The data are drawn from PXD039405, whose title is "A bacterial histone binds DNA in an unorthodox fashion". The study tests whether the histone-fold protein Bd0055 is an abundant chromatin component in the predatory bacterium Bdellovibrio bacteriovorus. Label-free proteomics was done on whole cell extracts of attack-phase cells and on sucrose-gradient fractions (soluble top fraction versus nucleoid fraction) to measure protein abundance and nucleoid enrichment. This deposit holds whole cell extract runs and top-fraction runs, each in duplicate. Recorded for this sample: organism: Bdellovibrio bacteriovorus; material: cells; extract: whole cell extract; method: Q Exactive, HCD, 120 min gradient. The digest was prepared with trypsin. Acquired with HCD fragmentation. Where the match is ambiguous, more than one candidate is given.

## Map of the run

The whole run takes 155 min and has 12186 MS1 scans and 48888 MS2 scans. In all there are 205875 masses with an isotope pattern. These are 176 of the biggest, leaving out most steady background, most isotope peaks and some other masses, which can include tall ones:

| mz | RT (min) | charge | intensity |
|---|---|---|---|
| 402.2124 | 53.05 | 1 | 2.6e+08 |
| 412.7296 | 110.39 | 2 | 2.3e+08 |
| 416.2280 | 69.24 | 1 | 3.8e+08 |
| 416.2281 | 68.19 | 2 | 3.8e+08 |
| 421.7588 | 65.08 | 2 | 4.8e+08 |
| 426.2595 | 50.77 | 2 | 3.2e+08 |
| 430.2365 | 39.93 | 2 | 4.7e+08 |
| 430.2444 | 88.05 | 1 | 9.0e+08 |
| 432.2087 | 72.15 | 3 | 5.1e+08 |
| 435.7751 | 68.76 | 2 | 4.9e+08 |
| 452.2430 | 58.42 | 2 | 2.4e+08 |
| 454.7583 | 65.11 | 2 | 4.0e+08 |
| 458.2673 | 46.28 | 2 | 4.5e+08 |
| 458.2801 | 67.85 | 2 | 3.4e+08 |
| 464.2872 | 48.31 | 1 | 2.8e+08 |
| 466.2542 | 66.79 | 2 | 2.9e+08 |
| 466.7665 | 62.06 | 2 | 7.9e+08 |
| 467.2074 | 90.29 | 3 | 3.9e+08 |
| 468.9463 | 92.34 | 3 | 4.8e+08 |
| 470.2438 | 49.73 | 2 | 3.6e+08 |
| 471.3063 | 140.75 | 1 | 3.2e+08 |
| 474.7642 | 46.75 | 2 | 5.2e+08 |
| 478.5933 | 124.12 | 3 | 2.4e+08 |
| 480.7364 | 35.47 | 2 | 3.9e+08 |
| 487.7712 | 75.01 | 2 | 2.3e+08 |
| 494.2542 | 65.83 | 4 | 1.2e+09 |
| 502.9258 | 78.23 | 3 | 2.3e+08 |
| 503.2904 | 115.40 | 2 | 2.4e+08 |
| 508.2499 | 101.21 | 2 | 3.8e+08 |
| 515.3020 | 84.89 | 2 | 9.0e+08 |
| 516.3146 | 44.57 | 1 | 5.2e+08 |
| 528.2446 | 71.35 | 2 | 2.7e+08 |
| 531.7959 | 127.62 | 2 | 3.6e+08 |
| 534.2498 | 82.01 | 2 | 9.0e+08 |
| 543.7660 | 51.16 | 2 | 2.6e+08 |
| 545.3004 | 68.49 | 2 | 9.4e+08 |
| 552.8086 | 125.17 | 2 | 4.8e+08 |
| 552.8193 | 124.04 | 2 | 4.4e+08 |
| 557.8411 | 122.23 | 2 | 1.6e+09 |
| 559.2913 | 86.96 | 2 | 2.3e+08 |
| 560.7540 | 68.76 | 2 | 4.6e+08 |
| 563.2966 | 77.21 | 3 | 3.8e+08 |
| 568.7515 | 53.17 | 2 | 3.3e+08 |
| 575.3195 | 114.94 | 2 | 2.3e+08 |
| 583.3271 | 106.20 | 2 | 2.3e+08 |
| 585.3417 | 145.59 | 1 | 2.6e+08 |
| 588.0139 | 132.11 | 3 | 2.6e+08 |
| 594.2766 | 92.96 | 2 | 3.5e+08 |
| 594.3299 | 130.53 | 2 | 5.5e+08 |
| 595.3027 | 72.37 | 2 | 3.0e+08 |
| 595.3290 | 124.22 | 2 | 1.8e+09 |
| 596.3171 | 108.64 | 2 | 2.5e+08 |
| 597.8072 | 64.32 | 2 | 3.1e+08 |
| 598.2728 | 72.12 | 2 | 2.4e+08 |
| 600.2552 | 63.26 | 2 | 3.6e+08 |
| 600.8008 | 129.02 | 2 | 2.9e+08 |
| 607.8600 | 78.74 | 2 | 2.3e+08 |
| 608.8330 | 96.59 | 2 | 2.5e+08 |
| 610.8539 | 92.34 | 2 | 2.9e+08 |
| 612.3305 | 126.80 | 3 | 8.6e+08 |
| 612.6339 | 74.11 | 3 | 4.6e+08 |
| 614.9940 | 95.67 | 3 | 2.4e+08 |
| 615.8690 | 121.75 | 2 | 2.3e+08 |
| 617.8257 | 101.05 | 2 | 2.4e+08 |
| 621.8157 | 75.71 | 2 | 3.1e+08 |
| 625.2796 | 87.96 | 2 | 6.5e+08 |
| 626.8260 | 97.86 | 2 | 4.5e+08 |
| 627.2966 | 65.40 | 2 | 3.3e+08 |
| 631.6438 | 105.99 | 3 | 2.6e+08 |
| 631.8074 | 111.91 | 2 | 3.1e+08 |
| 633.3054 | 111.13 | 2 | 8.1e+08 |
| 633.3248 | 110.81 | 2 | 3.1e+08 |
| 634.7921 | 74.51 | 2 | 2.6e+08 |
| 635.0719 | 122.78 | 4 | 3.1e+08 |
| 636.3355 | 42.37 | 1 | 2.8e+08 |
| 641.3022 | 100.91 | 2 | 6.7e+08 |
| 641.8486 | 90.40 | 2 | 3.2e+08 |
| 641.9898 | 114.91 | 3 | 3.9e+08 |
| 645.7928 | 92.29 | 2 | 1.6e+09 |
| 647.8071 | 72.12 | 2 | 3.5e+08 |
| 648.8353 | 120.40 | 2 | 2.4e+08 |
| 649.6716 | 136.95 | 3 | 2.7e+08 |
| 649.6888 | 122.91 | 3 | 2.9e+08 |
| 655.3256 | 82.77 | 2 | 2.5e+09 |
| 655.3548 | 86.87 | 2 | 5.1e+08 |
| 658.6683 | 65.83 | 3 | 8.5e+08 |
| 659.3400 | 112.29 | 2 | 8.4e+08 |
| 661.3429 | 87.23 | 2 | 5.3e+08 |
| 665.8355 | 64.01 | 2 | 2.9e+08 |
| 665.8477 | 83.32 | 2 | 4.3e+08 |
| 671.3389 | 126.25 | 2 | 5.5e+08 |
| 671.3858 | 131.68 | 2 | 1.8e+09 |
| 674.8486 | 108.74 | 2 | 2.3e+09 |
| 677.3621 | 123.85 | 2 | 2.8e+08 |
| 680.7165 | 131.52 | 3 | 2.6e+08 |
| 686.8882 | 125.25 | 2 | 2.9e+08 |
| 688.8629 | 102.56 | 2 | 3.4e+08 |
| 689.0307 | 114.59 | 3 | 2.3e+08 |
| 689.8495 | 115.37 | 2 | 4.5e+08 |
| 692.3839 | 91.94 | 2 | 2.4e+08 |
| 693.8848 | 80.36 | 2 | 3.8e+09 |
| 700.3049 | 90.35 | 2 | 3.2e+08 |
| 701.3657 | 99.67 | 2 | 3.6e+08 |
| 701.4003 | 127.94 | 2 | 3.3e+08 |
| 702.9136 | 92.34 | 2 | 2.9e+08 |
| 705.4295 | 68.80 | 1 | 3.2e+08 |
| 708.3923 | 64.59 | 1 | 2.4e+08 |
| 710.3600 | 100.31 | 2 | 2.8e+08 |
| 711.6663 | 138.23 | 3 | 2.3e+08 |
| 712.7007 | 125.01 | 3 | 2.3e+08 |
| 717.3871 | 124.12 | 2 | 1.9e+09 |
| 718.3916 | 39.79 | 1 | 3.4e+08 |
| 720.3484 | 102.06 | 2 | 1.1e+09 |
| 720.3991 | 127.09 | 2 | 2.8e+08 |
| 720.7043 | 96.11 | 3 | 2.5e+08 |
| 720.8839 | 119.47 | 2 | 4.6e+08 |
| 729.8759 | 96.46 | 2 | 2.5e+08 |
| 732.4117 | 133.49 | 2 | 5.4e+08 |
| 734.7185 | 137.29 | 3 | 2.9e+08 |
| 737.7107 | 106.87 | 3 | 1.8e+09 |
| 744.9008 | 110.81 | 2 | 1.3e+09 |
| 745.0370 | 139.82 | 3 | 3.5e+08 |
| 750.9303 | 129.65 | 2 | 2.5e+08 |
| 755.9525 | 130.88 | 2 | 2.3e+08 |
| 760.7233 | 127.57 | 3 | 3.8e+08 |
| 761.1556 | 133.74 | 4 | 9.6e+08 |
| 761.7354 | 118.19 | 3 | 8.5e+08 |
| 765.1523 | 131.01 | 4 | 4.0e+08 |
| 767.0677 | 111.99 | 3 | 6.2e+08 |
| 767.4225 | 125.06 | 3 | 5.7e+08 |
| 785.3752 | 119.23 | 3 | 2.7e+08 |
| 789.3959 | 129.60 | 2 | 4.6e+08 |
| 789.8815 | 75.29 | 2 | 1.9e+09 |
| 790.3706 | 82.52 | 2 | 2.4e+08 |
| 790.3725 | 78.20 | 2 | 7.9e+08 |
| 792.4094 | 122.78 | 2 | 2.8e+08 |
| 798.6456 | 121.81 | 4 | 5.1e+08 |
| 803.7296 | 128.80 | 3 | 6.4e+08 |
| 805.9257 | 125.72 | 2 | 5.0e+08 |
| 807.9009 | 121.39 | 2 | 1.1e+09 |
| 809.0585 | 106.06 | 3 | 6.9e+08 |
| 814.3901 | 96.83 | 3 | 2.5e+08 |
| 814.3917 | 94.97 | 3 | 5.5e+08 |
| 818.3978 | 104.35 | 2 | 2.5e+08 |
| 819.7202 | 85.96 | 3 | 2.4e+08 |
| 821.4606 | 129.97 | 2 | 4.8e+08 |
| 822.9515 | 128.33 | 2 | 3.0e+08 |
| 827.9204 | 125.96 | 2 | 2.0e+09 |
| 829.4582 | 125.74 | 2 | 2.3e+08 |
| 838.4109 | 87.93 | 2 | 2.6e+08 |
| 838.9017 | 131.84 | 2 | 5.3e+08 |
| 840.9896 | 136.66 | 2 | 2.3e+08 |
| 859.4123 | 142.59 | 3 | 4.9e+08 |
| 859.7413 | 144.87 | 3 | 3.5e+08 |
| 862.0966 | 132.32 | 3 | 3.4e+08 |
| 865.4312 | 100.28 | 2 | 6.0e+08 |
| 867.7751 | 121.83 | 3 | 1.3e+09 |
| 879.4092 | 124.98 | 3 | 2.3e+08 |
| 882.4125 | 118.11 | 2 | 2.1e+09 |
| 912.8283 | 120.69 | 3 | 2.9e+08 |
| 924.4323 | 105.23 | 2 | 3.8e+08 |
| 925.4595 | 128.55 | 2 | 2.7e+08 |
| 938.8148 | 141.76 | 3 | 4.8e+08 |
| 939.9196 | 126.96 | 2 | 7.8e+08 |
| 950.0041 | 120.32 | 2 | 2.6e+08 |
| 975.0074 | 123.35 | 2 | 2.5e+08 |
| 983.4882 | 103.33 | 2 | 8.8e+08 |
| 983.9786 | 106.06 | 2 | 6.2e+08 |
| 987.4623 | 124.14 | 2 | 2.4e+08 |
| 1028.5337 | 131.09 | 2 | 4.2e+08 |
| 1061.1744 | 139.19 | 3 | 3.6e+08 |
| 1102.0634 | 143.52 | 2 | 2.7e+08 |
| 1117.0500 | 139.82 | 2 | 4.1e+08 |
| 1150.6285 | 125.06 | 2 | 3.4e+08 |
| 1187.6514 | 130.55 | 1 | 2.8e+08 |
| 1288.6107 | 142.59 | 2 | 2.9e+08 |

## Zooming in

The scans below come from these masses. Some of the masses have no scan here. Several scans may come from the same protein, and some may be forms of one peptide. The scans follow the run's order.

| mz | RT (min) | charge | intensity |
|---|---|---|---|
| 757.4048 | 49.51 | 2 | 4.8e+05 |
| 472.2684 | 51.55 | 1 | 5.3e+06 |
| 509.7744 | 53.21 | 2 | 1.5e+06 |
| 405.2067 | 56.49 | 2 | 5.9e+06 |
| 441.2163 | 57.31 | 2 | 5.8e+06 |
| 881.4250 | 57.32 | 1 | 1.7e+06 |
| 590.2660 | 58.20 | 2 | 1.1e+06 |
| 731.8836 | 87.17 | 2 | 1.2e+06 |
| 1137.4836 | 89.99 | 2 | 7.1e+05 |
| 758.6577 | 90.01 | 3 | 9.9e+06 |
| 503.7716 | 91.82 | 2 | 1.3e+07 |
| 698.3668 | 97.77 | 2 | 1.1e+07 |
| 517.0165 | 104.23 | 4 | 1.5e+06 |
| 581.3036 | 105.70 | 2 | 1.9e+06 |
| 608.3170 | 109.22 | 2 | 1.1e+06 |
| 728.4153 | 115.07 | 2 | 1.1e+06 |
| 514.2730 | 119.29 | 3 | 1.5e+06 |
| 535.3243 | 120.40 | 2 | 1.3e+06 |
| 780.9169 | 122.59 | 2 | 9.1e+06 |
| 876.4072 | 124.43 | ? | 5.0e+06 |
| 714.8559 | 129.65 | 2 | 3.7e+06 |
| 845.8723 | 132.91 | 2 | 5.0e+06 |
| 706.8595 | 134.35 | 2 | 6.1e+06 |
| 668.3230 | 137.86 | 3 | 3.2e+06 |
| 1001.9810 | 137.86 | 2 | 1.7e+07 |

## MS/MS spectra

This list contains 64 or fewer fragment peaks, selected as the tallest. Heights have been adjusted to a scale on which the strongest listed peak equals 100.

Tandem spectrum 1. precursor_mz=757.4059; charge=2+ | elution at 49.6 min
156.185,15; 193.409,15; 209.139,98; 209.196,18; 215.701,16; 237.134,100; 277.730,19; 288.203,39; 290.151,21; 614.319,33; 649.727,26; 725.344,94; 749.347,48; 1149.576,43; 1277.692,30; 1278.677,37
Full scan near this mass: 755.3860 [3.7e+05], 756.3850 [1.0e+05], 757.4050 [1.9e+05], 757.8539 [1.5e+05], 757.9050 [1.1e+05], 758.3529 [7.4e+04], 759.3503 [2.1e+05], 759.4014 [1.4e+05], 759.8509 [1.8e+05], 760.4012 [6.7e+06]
Fragment ions:
b2	237.134
a2	209.139
y10	1149.576
y11	1277.692
Suggested sequence: HVKPELIYSNEGK - possible, 60%

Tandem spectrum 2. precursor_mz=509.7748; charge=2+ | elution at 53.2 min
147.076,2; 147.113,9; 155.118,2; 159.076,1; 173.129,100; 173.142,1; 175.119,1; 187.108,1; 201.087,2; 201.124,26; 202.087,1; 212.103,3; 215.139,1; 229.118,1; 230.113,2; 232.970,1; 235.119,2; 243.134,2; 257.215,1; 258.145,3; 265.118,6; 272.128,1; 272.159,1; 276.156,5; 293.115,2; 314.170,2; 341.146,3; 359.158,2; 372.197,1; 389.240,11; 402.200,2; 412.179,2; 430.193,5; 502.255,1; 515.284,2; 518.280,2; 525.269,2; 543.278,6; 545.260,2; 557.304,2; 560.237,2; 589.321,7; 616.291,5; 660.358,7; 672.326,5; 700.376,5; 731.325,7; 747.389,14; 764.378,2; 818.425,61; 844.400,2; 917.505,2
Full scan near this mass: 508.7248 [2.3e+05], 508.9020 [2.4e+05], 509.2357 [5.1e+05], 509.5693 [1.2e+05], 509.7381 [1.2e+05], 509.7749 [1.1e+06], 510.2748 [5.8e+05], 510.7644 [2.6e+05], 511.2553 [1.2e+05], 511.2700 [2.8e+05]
Fragment ions:
a2	173.129
y8	818.425
b2	201.124
y7	747.389
y3	389.240
y1	147.113
y6	660.358
y5	589.321
y2	276.156
y2-H2O	258.145
internal ASA-H2O	212.103
internal AE	201.087
y4	518.280
internal SAAE	359.158
internal AEL	314.170
internal EL	243.134
internal ASA	230.113
b3	272.159
internal AS	159.076
internal EL-CO	215.139
Suggested sequence: TVASAAELEK - confident, 99%

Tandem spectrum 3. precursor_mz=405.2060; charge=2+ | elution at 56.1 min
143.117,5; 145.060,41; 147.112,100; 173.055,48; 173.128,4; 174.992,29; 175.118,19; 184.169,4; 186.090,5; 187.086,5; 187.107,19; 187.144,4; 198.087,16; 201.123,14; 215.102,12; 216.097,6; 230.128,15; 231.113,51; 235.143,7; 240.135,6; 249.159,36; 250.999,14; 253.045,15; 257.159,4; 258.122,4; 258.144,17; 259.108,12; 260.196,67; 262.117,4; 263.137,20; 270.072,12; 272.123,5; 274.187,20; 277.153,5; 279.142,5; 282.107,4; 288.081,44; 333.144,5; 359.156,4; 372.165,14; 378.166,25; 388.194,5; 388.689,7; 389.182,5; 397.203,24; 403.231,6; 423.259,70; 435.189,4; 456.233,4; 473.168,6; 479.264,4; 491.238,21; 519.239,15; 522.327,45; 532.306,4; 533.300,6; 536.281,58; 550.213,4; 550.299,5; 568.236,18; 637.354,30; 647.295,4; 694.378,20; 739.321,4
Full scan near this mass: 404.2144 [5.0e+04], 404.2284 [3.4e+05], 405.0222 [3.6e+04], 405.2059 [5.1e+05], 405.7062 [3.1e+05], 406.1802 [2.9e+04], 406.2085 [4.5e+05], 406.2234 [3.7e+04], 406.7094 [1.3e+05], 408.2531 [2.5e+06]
Fragment ions:
y1	147.112
y3	423.259
y2	260.196
b2	173.055
y4	522.327
b3	288.081
a2	145.060
internal YI-CO	249.159
y5	637.354
internal DVY	378.166
internal VY	263.137
y6	694.378
internal DV-CO	187.107
internal DV	215.102
b3-H2O	270.072
internal VY-CO	235.143
internal GDV	272.123
internal YI	277.153
internal GDVY	435.189
b5	550.213
Suggested sequence: DGDVYIK - confident, 99%

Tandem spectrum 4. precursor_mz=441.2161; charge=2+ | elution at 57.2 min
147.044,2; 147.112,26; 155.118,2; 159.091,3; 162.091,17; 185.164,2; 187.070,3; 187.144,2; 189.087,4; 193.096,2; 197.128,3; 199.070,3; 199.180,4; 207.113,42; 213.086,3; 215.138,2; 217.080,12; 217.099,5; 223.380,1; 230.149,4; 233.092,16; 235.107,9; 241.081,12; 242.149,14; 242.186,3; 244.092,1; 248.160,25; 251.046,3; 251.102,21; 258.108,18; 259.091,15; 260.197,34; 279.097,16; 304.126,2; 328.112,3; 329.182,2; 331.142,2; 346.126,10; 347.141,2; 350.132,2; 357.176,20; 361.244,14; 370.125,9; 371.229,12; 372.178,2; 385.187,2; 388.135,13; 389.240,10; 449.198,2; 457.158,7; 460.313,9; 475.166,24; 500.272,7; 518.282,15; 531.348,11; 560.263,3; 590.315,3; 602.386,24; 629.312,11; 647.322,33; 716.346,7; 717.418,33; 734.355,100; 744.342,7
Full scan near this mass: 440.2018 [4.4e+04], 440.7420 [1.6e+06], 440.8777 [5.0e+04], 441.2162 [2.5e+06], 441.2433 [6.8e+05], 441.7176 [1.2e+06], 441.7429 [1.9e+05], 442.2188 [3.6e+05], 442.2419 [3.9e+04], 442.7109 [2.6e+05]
Fragment ions:
y6	734.355
a2	207.113
y2	260.197
y5	647.322
y1	147.112
internal SEEE	475.166
y4	518.282
internal EE	259.091
internal EEE	388.135
internal SE	217.080
internal EE-H2O	241.081
y3-H2O	371.229
y5-H2O	629.312
internal SEE	346.126
y3	389.240
b2	235.107
internal EEE-H2O	370.125
y6-H2O	716.346
y4-H2O	500.272
b2-H2O	217.099
internal SE-CO	189.087
y2-H2O	242.186
internal SE-H2O	199.070
internal SEE-H2O	328.112
internal EEL	372.178
Suggested sequence: FSEEELK - confident, 99%
Likely also present: YDAAVITK (2+, m/z 440.74): y2 248.160, b2 279.097, b3 350.132, y3 361.244, y4 460.313, y5 531.348, y6 602.386, y7 717.418

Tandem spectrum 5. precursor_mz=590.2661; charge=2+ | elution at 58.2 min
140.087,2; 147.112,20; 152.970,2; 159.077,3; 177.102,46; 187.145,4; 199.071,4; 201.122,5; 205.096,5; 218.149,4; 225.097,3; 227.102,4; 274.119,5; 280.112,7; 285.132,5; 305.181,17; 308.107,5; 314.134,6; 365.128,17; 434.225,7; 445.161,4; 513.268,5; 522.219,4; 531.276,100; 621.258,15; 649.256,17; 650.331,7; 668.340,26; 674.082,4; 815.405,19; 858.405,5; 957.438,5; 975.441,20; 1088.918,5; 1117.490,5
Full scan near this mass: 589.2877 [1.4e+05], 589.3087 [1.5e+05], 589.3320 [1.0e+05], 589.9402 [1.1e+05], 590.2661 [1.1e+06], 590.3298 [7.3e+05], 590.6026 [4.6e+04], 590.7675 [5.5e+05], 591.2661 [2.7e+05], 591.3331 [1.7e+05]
Fragment ions:
y5	531.276
a2	177.102
y6	668.340
y1	147.112
y8	975.441
y7	815.405
y3	305.181
b3	365.128
b5	649.256
a5	621.258
internal FC(cam)-CO	280.112
y6-H2O	650.331
y4	434.225
internal PES	314.134
b2	205.096
internal FC(cam)	308.107
y5-H2O	513.268
y2-NH3	201.122
y2	218.149
internal PE	227.102
internal SA	159.077
Suggested sequence: GFC(cam)FHPESAK - confident, 99%

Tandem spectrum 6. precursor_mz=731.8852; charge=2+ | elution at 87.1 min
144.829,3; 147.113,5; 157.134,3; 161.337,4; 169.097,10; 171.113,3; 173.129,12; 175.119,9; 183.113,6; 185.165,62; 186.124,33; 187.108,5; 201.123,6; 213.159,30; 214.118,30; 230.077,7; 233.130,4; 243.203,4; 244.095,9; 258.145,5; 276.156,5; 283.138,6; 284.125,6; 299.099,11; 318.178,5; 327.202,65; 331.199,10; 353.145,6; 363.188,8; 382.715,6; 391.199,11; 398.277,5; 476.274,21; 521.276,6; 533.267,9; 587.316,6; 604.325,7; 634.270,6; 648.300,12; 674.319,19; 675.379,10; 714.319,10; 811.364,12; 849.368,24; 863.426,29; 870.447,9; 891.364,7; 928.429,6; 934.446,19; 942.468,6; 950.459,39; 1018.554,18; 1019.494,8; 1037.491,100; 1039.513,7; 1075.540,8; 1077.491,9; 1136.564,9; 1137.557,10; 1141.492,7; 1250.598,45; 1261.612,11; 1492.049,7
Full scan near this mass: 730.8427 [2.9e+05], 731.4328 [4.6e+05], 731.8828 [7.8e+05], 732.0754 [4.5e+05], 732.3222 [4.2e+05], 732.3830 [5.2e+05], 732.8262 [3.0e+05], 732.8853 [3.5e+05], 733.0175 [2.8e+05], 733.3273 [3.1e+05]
Fragment ions:
y10	1037.491
b3	327.202
a2	185.165
y12	1250.598
y9	950.459
internal VN-CO	186.124
b2	213.159
internal VN	214.118
y8	863.426
y4	476.274
internal LS-CO	173.129
y6	675.379
y11 13C	1137.557
internal VS-H2O	169.097
y11	1136.564
y10-H2O	1019.494
y3	363.188
y5	604.325
internal LS-H2O	183.113
internal LS	201.123
y1	147.113
internal VS	187.108
y2-H2O	258.145
y2	276.156
Suggested sequence: IVNVSSGMAQLSEK - confident, 99%

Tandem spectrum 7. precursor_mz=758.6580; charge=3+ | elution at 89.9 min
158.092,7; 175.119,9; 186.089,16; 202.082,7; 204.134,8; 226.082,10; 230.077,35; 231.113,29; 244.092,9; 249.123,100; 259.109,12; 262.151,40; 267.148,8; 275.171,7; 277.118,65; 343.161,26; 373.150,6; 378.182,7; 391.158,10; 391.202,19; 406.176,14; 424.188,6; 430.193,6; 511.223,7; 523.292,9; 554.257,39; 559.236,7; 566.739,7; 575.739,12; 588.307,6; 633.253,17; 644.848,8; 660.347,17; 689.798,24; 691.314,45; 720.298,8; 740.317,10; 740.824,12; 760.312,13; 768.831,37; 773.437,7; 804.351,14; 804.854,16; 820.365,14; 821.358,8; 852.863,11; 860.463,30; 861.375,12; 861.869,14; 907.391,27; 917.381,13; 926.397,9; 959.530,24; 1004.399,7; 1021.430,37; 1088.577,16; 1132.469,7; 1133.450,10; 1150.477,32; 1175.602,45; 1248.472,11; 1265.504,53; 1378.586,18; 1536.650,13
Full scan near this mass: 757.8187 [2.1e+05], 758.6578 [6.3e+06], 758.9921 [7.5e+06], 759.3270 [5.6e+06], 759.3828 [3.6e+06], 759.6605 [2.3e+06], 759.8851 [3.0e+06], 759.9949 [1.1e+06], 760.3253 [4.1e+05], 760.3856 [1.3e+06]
Fragment ions:
a2	249.123
b2	277.118
y10	1265.504
y5	691.314
y2	262.151
y4	554.257
y13^2	768.831
y8	1021.430
y9	1150.477
y7	907.391
y11^2	689.798
y11	1378.586
y10^2	633.253
y14^2 13C	804.854
internal NA	186.089
y15^2 13C	861.869
y14^2	804.351
b3-H2O	406.176
y6	820.365
y16-NH3^2	917.381
y13-NH3^2	760.312
y13	1536.650
y15^2	861.375
b2-H2O	259.109
y9^2	575.739
y12^2 13C	740.824
y15-NH3^2	852.863
y10-NH3	1248.472
internal FEN	391.158
y12^2	740.317
y9-NH3	1133.450
internal EN-H2O	226.082
internal EN	244.092
y1	175.119
b6-H2O	720.298
y9-H2O	1132.469
y9-H2O^2	566.739
y8^2	511.223
y8-NH3	1004.399
y1-NH3	158.092
internal NS	202.082
b3	424.188
internal FEN-H2O	373.150
Suggested sequence: EFFENAGTLDENSEHYESR - confident, 99%
Likely also present: NDLSEVSLHTFAGK (2+, m/z 759.38): y2 204.134, b2 230.077, y3 275.171, b3 343.161, b4 430.193, b5 559.236, y6 660.347, y8 860.463, y9 959.530, y10 1088.577, y11 1175.602

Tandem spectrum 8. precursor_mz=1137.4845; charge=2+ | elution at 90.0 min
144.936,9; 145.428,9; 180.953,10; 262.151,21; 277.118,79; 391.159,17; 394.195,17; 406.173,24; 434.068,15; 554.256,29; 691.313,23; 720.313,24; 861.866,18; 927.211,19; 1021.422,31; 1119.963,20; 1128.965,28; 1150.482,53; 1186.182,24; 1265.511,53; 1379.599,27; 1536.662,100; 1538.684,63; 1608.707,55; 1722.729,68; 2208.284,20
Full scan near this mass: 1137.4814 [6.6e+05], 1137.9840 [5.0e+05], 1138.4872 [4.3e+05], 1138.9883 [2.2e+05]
The same neutral mass as scan 7, in a different charge state and at about the same time. Recurring here: that scan's b2, y2, y4, y5, y8, y9, y10 and y13.
Fragment ions:
y13	1536.662
b2	277.118
y9	1150.482
y10	1265.511
y8	1021.422
y4	554.256
precursor-NH3^2	1128.965
b6-H2O	720.313
b3-H2O	406.173
y5	691.313
y2	262.151
internal FEN	391.159
Suggested sequence: EFFENAGTLDENSEHYESR - probable, 90%

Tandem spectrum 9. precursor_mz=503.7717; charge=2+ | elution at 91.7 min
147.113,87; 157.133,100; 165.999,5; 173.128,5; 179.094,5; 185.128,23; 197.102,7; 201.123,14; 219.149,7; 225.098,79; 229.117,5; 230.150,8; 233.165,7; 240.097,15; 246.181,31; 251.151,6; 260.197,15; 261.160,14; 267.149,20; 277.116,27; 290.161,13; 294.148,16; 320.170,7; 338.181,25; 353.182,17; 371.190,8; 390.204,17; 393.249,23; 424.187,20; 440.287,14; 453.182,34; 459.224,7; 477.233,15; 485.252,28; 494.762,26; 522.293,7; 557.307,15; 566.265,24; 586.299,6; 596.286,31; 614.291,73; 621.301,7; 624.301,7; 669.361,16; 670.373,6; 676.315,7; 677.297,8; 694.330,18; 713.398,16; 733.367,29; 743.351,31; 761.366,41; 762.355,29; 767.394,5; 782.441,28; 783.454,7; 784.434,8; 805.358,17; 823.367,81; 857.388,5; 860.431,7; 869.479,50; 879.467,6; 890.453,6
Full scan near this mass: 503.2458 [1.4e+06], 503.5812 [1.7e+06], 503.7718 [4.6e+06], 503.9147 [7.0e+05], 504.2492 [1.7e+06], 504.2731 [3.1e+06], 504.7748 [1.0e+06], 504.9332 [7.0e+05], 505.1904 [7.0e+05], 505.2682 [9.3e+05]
Fragment ions:
y1	147.113
b2	225.098
b5	614.291
y7	869.479
b6	761.366
y2	246.181
b5-H2O	596.286
b6-H2O	743.351
a6	733.367
y6	782.441
b4	485.252
internal FE	277.116
precursor-H2O^2	494.762
b3	338.181
y3	393.249
internal FEF	424.187
internal IFE	390.204
y5	669.361
internal SIFE	477.233
internal IF	261.160
internal SI	201.123
y4	522.293
b7	860.431
a2	197.102
b3-H2O	320.170
internal IF-CO	233.165
a5	586.299
internal SI-CO	173.128
Suggested sequence: HSIFEFVK - confident, 99%

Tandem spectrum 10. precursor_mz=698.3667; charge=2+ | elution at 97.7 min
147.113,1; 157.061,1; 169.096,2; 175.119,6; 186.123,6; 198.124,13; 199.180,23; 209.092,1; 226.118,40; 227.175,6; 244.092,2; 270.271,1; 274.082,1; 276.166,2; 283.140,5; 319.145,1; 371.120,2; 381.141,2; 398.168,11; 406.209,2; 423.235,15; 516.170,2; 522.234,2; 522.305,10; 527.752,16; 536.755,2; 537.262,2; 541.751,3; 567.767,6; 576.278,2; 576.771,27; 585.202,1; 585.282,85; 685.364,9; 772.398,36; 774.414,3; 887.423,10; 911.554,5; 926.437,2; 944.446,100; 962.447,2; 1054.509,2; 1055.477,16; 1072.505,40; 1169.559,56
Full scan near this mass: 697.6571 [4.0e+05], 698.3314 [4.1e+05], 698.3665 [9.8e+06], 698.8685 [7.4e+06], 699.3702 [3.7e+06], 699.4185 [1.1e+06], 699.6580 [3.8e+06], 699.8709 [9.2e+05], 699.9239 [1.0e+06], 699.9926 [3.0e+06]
Fragment ions:
y8	944.446
y10^2	585.282
y10	1169.559
internal PQ	226.118
y9	1072.505
y6	772.398
y10-NH3^2	576.771
a2	199.180
y9-H2O^2	527.752
y9-NH3	1055.477
y3	423.235
internal PQ-CO	198.124
internal PQGD	398.168
y7	887.423
y4	522.305
y5	685.364
y1	175.119
b2	227.175
internal PQG	283.140
y2	276.166
y8-H2O	926.437
y10-H2O^2	576.278
y9^2	536.755
y3-NH3	406.209
Suggested sequence: LIPQGDSYVFTR - confident, 99%

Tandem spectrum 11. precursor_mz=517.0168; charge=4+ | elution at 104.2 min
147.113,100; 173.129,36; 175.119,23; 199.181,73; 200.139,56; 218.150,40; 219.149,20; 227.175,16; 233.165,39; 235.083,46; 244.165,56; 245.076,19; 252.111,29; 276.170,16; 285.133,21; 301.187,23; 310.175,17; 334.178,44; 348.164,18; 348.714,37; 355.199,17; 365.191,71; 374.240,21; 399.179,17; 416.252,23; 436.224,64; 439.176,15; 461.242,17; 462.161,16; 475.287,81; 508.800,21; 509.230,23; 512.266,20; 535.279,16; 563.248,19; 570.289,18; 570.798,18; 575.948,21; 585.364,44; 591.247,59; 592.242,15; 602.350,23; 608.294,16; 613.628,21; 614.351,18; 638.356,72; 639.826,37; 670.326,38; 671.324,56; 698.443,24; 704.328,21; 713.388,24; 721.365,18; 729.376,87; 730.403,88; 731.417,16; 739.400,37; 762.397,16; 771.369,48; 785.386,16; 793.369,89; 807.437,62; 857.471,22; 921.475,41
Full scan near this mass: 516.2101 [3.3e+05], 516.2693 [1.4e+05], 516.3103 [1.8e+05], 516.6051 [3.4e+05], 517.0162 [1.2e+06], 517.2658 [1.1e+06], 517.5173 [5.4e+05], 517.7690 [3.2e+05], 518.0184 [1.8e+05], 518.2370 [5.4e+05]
Fragment ions:
y1	147.113
y7	793.369
y7-CH4SO	729.376
a2	199.181
y3	365.191
y4	436.224
y2-H2O	200.139
y12^2	671.324
internal FVS	334.178
y8	921.475
y2	218.150
y3-CH4SO	301.187
y8-CH4SO	857.471
y16^3	613.628
y10^2	570.289
y6-CH4SO	614.351
y3-NH3	348.164
y8^2	461.242
internal NHF	399.179
b2	227.175
y14-H2O^2	785.386
Suggested sequence: ILNHFVSDAFKDELAM(ox)AK - confident, 99%

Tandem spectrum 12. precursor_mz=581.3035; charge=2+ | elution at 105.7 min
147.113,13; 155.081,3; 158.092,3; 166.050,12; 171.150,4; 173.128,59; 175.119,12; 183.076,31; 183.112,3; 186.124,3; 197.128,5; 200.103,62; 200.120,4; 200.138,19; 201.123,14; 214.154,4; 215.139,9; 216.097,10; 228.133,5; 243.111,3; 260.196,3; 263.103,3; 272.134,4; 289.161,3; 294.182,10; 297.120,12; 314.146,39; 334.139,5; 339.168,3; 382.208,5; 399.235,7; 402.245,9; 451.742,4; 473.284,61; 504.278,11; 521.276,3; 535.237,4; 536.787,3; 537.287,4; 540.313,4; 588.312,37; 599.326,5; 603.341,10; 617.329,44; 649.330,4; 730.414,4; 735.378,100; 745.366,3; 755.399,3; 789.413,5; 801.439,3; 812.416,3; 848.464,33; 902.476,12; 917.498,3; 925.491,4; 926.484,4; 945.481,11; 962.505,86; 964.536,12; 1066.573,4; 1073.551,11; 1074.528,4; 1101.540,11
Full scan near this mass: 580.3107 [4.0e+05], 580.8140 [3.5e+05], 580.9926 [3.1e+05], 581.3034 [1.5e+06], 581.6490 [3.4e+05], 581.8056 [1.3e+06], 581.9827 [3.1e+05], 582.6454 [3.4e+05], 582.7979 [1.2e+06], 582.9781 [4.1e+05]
Fragment ions:
y6	735.378
y8	962.505
b2	200.103
y4	473.284
b3	314.146
y5	588.312
y7	848.464
b2-NH3	183.076
internal NI-CO	200.138
y1	175.119
b3-NH3	297.120
y8-NH3	945.481
y3	402.245
internal FDA	334.139
internal NI	228.133
y2-NH3	272.134
y2	289.161
internal FD	263.103
y1-NH3	158.092
internal QN	243.111
Suggested sequence: AQNIFDALNR - confident, 99%

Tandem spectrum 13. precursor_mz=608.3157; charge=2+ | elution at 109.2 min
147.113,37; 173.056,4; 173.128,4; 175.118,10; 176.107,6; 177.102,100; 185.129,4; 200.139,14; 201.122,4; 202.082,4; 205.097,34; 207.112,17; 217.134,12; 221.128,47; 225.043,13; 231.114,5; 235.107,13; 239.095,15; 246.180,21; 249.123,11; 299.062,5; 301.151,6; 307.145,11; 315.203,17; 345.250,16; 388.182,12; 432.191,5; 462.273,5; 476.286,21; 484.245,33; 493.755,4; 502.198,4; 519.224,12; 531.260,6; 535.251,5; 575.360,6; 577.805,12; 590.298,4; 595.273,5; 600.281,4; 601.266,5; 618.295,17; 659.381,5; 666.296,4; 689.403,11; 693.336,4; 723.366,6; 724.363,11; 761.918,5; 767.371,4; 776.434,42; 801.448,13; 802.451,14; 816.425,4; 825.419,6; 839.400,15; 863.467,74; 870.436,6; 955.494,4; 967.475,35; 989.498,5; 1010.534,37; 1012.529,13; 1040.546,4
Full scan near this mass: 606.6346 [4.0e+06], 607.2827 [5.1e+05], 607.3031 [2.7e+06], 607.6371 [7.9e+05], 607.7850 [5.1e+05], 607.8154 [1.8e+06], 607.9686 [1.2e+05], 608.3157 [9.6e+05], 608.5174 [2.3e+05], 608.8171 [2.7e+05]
Fragment ions:
a2	177.102
y8	863.467
y7	776.434
y9	1010.534
y1	147.113
b2	205.097
y4	476.286
y2	246.180
internal FS-CO	207.112
y3	345.250
internal FS	235.107
internal SSNV	388.182
y6	689.403
y5	575.360
internal SNV	301.151
internal SNVM	432.191
internal VM	231.114
internal SN	202.082
Suggested sequence: GFFSSNVMVVK via the M+1 peak - confident, 99%

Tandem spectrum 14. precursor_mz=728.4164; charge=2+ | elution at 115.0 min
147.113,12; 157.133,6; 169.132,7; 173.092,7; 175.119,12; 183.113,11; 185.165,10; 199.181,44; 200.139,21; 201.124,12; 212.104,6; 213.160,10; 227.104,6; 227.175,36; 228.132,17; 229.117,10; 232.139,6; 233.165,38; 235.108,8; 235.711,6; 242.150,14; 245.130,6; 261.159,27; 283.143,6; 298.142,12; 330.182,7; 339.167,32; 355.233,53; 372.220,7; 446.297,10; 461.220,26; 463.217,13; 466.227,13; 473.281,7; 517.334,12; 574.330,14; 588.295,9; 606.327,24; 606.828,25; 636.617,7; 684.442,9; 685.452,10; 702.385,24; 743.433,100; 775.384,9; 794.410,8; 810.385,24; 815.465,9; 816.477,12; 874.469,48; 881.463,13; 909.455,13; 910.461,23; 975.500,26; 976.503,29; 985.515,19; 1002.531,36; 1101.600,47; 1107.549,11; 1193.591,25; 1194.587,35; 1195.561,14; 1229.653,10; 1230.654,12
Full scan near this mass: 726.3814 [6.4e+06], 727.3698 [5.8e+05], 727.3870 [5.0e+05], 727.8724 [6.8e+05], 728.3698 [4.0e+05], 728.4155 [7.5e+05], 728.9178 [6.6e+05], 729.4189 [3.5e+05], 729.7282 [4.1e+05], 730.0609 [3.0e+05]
Fragment ions:
y7	743.433
b3	355.233
y8	874.469
y10	1101.600
a2	199.181
b2	227.175
y9	1002.531
y11-H2O^2 13C	606.828
y11-H2O^2	606.327
internal QV-CO	200.139
internal QV	228.132
internal LQ	242.150
y11 13C	1230.654
y5	517.334
y1	147.113
internal PEA	298.142
y11	1229.653
internal VL	213.160
y4	446.297
internal VL-CO	185.165
y7^2	372.220
internal PE	227.104
Suggested sequence: LLQVQMPEASVLK - confident, 99%

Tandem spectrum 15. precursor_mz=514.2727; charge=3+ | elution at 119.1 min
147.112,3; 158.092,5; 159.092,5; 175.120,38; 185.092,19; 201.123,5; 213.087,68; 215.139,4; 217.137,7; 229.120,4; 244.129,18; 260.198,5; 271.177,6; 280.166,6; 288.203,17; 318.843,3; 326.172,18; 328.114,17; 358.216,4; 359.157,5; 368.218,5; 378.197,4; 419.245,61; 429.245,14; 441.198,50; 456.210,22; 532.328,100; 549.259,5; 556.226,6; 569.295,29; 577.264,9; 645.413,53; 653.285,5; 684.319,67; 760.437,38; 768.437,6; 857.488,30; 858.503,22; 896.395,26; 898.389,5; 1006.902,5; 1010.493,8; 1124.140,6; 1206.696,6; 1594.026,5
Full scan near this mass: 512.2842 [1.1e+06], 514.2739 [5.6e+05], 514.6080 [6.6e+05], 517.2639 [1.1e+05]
Fragment ions:
y4	532.328
internal DP	213.087
b6	684.319
y3	419.245
y5	645.413
internal DPDL	441.198
y6	760.437
y1	175.120
y7	857.488
b5	569.295
b8	896.395
b4	456.210
internal DP-CO	185.092
b2	244.129
internal PDL	326.172
y2	288.203
internal DPD	328.114
y7^2	429.245
y2-NH3	271.177
internal DL-CO	201.123
y1-NH3	158.092
internal DL	229.120
internal LLM	358.216
Suggested sequence: KDPDLDPDLLMLR - confident, 99%

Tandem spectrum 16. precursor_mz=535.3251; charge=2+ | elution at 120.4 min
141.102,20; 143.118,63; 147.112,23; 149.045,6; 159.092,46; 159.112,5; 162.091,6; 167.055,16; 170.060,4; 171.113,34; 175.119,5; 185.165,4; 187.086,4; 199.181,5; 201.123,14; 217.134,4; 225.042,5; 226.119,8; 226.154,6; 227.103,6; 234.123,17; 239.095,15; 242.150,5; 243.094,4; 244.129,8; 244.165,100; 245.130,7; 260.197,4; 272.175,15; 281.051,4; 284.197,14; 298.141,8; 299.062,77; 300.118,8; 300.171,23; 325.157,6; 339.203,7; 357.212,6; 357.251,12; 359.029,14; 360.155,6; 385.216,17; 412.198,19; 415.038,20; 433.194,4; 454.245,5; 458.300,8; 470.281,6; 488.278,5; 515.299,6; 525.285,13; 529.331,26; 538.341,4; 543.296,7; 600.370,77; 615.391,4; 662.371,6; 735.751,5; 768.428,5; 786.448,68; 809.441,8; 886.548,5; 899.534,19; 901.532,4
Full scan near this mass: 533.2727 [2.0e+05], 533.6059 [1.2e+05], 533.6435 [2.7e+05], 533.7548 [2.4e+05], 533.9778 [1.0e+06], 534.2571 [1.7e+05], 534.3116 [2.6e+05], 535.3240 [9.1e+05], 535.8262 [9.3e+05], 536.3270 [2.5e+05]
Fragment ions:
y2	244.165
y6	600.370
y7	786.448
a2	143.118
Imm-W	159.092
b2	171.113
y5	529.331
internal LW	300.171
y1	147.112
y8	899.534
y7-NH3^2	385.216
internal LW-CO	272.175
b3	284.197
y3	357.251
internal AAT	244.129
y4	458.300
internal AAT-H2O	226.119
y2-H2O	226.154
internal AATL	357.212
b4	470.281
y7-H2O	768.428
Suggested sequence: GLLWAATLPK - likely, 75% / GIIWAATLPK - unlikely, 25%

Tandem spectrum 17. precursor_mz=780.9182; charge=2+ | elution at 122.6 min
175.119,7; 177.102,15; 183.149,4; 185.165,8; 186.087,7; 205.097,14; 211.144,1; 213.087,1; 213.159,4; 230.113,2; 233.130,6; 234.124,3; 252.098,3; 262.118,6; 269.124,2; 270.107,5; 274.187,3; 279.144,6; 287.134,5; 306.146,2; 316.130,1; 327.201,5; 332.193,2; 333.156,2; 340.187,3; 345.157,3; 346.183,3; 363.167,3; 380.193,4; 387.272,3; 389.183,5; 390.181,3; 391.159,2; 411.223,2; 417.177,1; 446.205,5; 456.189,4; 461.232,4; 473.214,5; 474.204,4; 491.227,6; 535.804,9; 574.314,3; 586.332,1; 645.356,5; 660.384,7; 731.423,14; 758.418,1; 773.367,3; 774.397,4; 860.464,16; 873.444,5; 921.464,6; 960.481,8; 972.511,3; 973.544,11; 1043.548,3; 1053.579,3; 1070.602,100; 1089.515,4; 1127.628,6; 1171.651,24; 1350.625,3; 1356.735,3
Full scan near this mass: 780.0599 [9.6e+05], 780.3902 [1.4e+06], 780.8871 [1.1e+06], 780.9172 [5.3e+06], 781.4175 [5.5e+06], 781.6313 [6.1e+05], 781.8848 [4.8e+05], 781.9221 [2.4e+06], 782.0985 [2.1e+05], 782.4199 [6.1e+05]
Fragment ions:
y9	1070.602
y10	1171.651
y7	860.464
a2	177.102
b2	205.097
y6	731.423
y8	973.544
y9^2	535.804
internal LV-CO	185.165
y1	175.119
y5	660.384
internal GQ	186.087
b5	491.227
b3	262.118
b5-H2O	473.214
internal GQT	287.134
b5-NH3	474.204
internal LV	213.159
internal PL-CO	183.149
internal AC(cam)L	345.157
y12	1356.735
a3	234.124
y9-NH3	1053.579
y3	387.272
b4	390.181
y2	274.187
internal PLE	340.187
internal PLEA	411.223
internal QT	230.113
internal GQT-H2O	269.124
internal FGQ	333.156
internal PL	211.144
y10^2	586.332
Suggested sequence: GFGQTPLEAC(cam)LLVR - probable, 90%

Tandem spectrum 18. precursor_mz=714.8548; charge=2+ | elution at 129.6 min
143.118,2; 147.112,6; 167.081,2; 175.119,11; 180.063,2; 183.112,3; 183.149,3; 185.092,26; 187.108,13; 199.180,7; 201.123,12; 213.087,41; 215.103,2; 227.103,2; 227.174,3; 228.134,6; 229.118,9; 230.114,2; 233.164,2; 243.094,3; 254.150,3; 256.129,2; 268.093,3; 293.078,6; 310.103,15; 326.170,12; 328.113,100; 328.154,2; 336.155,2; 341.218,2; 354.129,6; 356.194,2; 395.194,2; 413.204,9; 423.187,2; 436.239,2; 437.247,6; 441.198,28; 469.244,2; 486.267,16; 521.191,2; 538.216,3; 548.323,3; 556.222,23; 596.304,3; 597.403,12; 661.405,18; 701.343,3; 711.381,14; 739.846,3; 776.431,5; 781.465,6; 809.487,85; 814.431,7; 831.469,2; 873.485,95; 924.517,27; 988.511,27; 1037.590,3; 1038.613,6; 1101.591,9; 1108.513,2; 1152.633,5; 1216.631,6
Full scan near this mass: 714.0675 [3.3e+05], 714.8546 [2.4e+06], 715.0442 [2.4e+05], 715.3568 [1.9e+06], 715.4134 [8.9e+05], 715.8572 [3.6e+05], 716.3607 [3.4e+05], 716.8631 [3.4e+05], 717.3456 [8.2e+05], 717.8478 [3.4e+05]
Fragment ions:
b3	328.113
y7	873.485
y7-CH4SO	809.487
b2	213.087
b4	441.198
y8	988.511
y8-CH4SO	924.517
a2	185.092
b5	556.222
y5	661.405
b3-H2O	310.103
internal DL-CO	201.123
internal PDL	326.170
y5-CH4SO	597.403
y1	175.119
a4	413.204
internal DL	229.118
y9	1101.591
internal LL-CO	199.180
y10	1216.631
y7^2	437.247
y6	776.431
b5-H2O	538.216
y4	548.323
internal LL	227.174
b4-H2O	423.187
Suggested sequence: DPDLDPDLLM(ox)LR - confident, 99%

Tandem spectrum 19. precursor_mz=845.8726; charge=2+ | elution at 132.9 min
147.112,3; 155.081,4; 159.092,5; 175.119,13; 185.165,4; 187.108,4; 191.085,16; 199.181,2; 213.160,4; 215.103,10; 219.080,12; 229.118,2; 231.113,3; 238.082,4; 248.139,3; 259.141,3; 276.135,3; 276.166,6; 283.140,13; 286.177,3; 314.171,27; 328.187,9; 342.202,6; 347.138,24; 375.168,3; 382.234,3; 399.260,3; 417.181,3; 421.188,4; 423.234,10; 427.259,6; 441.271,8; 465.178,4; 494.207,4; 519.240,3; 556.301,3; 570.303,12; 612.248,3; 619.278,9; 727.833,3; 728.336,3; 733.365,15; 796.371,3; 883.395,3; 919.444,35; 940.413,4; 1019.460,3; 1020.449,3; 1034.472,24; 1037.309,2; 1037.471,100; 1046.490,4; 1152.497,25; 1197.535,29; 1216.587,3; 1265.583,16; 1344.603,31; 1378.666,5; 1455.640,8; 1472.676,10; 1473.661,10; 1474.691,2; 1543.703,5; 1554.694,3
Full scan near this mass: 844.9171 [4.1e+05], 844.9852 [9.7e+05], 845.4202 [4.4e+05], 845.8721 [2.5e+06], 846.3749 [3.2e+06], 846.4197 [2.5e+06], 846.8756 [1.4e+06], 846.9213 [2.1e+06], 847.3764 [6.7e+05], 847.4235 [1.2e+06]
Fragment ions:
y6	919.444
y9	1344.603
y8	1197.535
y7	1034.472
b3	347.138
a2	191.085
y5	733.365
b3-CH4SO	283.140
y1	175.119
b2	219.080
y4	570.303
y3	423.234
y10-NH3	1455.640
y2	276.166
Imm-W	159.092
y11	1543.703
internal YDW	465.178
b2-CH4SO	155.081
b4	494.207
internal FYDW	612.248
y10-H2O^2 13C	728.336
y10-H2O^2	727.833
y2-NH3	259.141
internal QF-CO	248.139
internal QF	276.135
Suggested sequence: M(ox)AQFYDWYFFTR - confident, 99%

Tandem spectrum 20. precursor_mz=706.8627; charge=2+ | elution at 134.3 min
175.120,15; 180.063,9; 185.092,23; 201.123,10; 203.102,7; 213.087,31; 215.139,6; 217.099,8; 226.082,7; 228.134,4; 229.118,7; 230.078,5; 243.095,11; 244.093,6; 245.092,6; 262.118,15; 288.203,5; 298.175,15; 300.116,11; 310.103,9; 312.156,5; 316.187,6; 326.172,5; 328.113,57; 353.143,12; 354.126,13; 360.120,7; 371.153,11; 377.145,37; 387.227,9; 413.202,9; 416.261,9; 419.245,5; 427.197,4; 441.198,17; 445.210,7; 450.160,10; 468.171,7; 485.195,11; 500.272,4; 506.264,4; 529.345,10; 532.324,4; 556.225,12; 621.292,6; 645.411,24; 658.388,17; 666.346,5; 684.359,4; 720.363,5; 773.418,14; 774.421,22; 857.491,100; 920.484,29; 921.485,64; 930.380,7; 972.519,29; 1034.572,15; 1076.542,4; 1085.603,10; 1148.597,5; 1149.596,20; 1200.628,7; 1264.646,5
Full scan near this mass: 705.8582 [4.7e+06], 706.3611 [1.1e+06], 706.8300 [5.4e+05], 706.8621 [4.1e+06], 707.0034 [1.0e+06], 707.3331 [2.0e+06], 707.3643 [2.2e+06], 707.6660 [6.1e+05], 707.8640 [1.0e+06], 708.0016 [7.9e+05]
Against scan 18, this peptide measures about 15.98 Da lighter. The peaks in common include that scan's b2, b3, b4, b5 and y1. Shifted by that mass: scan 18's y5 to 645.411, y7 to 857.491, y8 to 972.519, y9 to 1085.603, y10 to 1200.628.
Fragment ions:
y7	857.491
b3	328.113
b2	213.087
y8	972.519
y5	645.411
a2	185.092
b4	441.198
y1	175.120
b5	556.225
a3	300.116
y9	1085.603
internal DL-CO	201.123
b3-H2O	310.103
a4	413.202
internal DL	229.118
y10	1200.628
y2	288.203
internal PDL	326.172
y3	419.245
y4	532.324
Suggested sequence: DPDLDPDLLMLR - probable, 90%
Likely also present: FNDIFDELGALR (2+, m/z 705.36): b2 262.118, b3 377.145, y4 416.261, y5 529.345, y6 658.388, y7 773.418, y8 920.484, y10 1148.597

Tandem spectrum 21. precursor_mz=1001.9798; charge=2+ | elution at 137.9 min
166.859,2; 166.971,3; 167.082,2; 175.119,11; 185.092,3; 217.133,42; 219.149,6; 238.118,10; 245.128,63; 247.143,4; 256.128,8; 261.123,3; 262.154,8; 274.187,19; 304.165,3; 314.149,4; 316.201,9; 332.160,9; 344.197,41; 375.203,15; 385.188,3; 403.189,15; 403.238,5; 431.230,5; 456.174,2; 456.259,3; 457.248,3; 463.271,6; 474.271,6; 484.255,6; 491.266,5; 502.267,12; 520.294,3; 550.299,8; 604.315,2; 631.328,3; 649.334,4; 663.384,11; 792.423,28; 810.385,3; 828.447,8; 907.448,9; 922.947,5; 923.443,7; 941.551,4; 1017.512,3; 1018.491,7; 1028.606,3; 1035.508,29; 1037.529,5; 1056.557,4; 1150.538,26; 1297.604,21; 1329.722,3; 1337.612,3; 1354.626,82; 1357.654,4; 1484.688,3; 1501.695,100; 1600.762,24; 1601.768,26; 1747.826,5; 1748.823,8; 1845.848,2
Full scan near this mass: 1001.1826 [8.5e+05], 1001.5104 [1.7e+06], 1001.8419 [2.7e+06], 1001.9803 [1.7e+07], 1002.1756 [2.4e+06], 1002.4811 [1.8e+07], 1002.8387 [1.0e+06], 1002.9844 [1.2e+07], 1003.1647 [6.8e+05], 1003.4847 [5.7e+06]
Fragment ions:
y12	1501.695
y11	1354.626
internal PF	245.128
internal PF-CO	217.133
internal PFV	344.197
y8	1035.508
y6	792.423
y9	1150.538
y10	1297.604
y2	274.187
b5	502.267
y1	175.119
y5	663.384
b3-H2O	238.118
internal SPF	332.160
y7	907.448
y4	550.299
b3	256.128
y14 13C	1748.823
y15^2 13C	923.443
y8-NH3	1018.491
a5	474.271
b5-H2O	484.255
internal FV-CO	219.149
internal SPFV	431.230
y14	1747.826
y15^2	922.947
internal PFVF	491.266
internal SPF-H2O	314.149
internal FV	247.143
b6	649.334
y11-NH3	1337.612
b6-H2O	631.328
b4-H2O	385.188
internal SP	185.092
internal VFG	304.165
internal SP-H2O	167.082
Suggested sequence: ASPFVFGFDQDELFEVR - confident, 99%

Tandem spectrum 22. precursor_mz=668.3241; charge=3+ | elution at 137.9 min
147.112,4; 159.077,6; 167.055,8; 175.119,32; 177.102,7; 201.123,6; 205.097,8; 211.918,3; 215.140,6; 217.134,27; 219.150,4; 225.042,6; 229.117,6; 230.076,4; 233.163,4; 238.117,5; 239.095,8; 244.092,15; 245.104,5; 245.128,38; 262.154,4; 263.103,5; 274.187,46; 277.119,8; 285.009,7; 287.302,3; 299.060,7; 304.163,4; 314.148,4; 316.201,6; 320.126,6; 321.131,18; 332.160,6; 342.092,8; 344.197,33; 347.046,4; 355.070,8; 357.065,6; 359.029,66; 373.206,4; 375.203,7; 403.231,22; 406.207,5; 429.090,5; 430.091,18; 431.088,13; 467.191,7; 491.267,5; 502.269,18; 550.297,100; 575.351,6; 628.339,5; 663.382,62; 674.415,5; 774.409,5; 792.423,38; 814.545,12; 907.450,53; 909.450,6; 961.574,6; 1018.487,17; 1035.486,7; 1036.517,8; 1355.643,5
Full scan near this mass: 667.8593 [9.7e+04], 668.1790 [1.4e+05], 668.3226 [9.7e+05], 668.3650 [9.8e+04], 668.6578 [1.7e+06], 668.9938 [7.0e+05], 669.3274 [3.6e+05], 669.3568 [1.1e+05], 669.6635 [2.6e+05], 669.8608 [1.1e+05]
Same neutral mass as scan 21, at another charge and at about the same time. The peaks in common include scan 21's b5, y1, y2, y4, y5, y6 and y7.
Fragment ions:
y4	550.297
y5	663.382
y7	907.450
y2	274.187
y6	792.423
internal PF	245.128
internal PFV	344.197
y1	175.119
internal PF-CO	217.134
y3	403.231
b5	502.269
y8-NH3	1018.487
internal DQ	244.092
internal FG	205.097
internal FE	277.119
internal FGFD	467.191
internal FG-CO	177.102
b2	159.077
internal GFD	320.126
internal EV-CO	201.123
internal SPF	332.160
internal EV	229.117
y6-H2O	774.409
internal FD	263.103
b3-H2O	238.117
internal PFVF	491.267
internal SPF-H2O	314.148
internal VFG	304.163
Suggested sequence: ASPFVFGFDQDELFEVR - confident, 99%

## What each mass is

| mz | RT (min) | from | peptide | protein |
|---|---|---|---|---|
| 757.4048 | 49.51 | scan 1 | HVKPELIYSNEGK (uncertain) | Uncharacterized protein (Q6MPJ6), if the peptide is right |
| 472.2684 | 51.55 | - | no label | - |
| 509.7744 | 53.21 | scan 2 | TVASAAELEK | Uncharacterized protein (Q6MGS2) |
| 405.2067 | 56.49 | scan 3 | DGDVYIK | Uncharacterized protein (Q6MPJ6) |
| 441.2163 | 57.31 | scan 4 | FSEEELK | Uncharacterized protein (Q6MPJ6) |
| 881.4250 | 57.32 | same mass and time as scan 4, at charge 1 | FSEEELK | Uncharacterized protein (Q6MPJ6) |
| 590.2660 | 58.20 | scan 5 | GFC(cam)FHPESAK | Uncharacterized protein (Q6MPJ6) |
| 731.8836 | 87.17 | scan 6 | IVNVSSGMAQLSEK | atsC |
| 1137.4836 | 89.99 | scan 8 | EFFENAGTLDENSEHYESR | Uncharacterized protein (Q6MPJ6) |
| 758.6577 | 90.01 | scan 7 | EFFENAGTLDENSEHYESR | Uncharacterized protein (Q6MPJ6) |
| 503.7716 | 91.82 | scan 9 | HSIFEFVK | Uncharacterized protein (Q6MPJ6) |
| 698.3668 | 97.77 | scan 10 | LIPQGDSYVFTR | Uncharacterized protein (Q6MPJ6) |
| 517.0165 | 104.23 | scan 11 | ILNHFVSDAFKDELAM(ox)AK | Uncharacterized protein (Q6MPJ6) |
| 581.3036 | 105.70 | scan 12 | AQNIFDALNR | Uncharacterized protein (Q6MGS2) |
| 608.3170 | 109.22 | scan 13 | GFFSSNVMVVK via the M+1 peak | Uncharacterized protein (Q6MPJ6) |
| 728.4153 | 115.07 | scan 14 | LLQVQMPEASVLK | Uncharacterized protein (Q6MGS2) |
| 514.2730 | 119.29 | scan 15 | KDPDLDPDLLMLR | Uncharacterized protein (Q6MPJ6) |
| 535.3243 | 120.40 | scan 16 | GLLWAATLPK (I or L uncertain) | atsC |
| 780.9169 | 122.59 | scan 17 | GFGQTPLEAC(cam)LLVR | Uncharacterized protein (Q6MPJ6) |
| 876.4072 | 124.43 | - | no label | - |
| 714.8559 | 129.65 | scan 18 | DPDLDPDLLM(ox)LR | Uncharacterized protein (Q6MPJ6) |
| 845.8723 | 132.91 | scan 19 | M(ox)AQFYDWYFFTR | Uncharacterized protein (Q6MPJ6) |
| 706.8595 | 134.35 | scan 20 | DPDLDPDLLMLR | Uncharacterized protein (Q6MPJ6) |
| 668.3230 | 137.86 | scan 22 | ASPFVFGFDQDELFEVR | Uncharacterized protein (Q6MPJ6) |
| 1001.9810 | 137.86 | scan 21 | ASPFVFGFDQDELFEVR | Uncharacterized protein (Q6MPJ6) |

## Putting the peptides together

- Scans 2, 12 and 14: 3 peptides of Uncharacterized protein (Bd3850, Q6MGS2). These scans cover residues 177-189, 318-327 and 497-506 of its 557 residues.
- Scans 3, 4, 5, 7, 8, 9, 10, 11, 13, 15, 17, 18, 19, 20, 21 and 22: 13 peptides of Uncharacterized protein (Bd0857, Q6MPJ6). These scans cover residues 11-28, 30-60, 64-77, 81-87, 97-104, 107-113, 121-170 and 182-194 of its 222 residues. Scan 1 may belong here too.
- Scans 6 and 16: 2 peptides of Short chain dehydrogenase (atsC, Q6MHI6). These scans cover residues 139-152 and 211-220 of its 236 residues.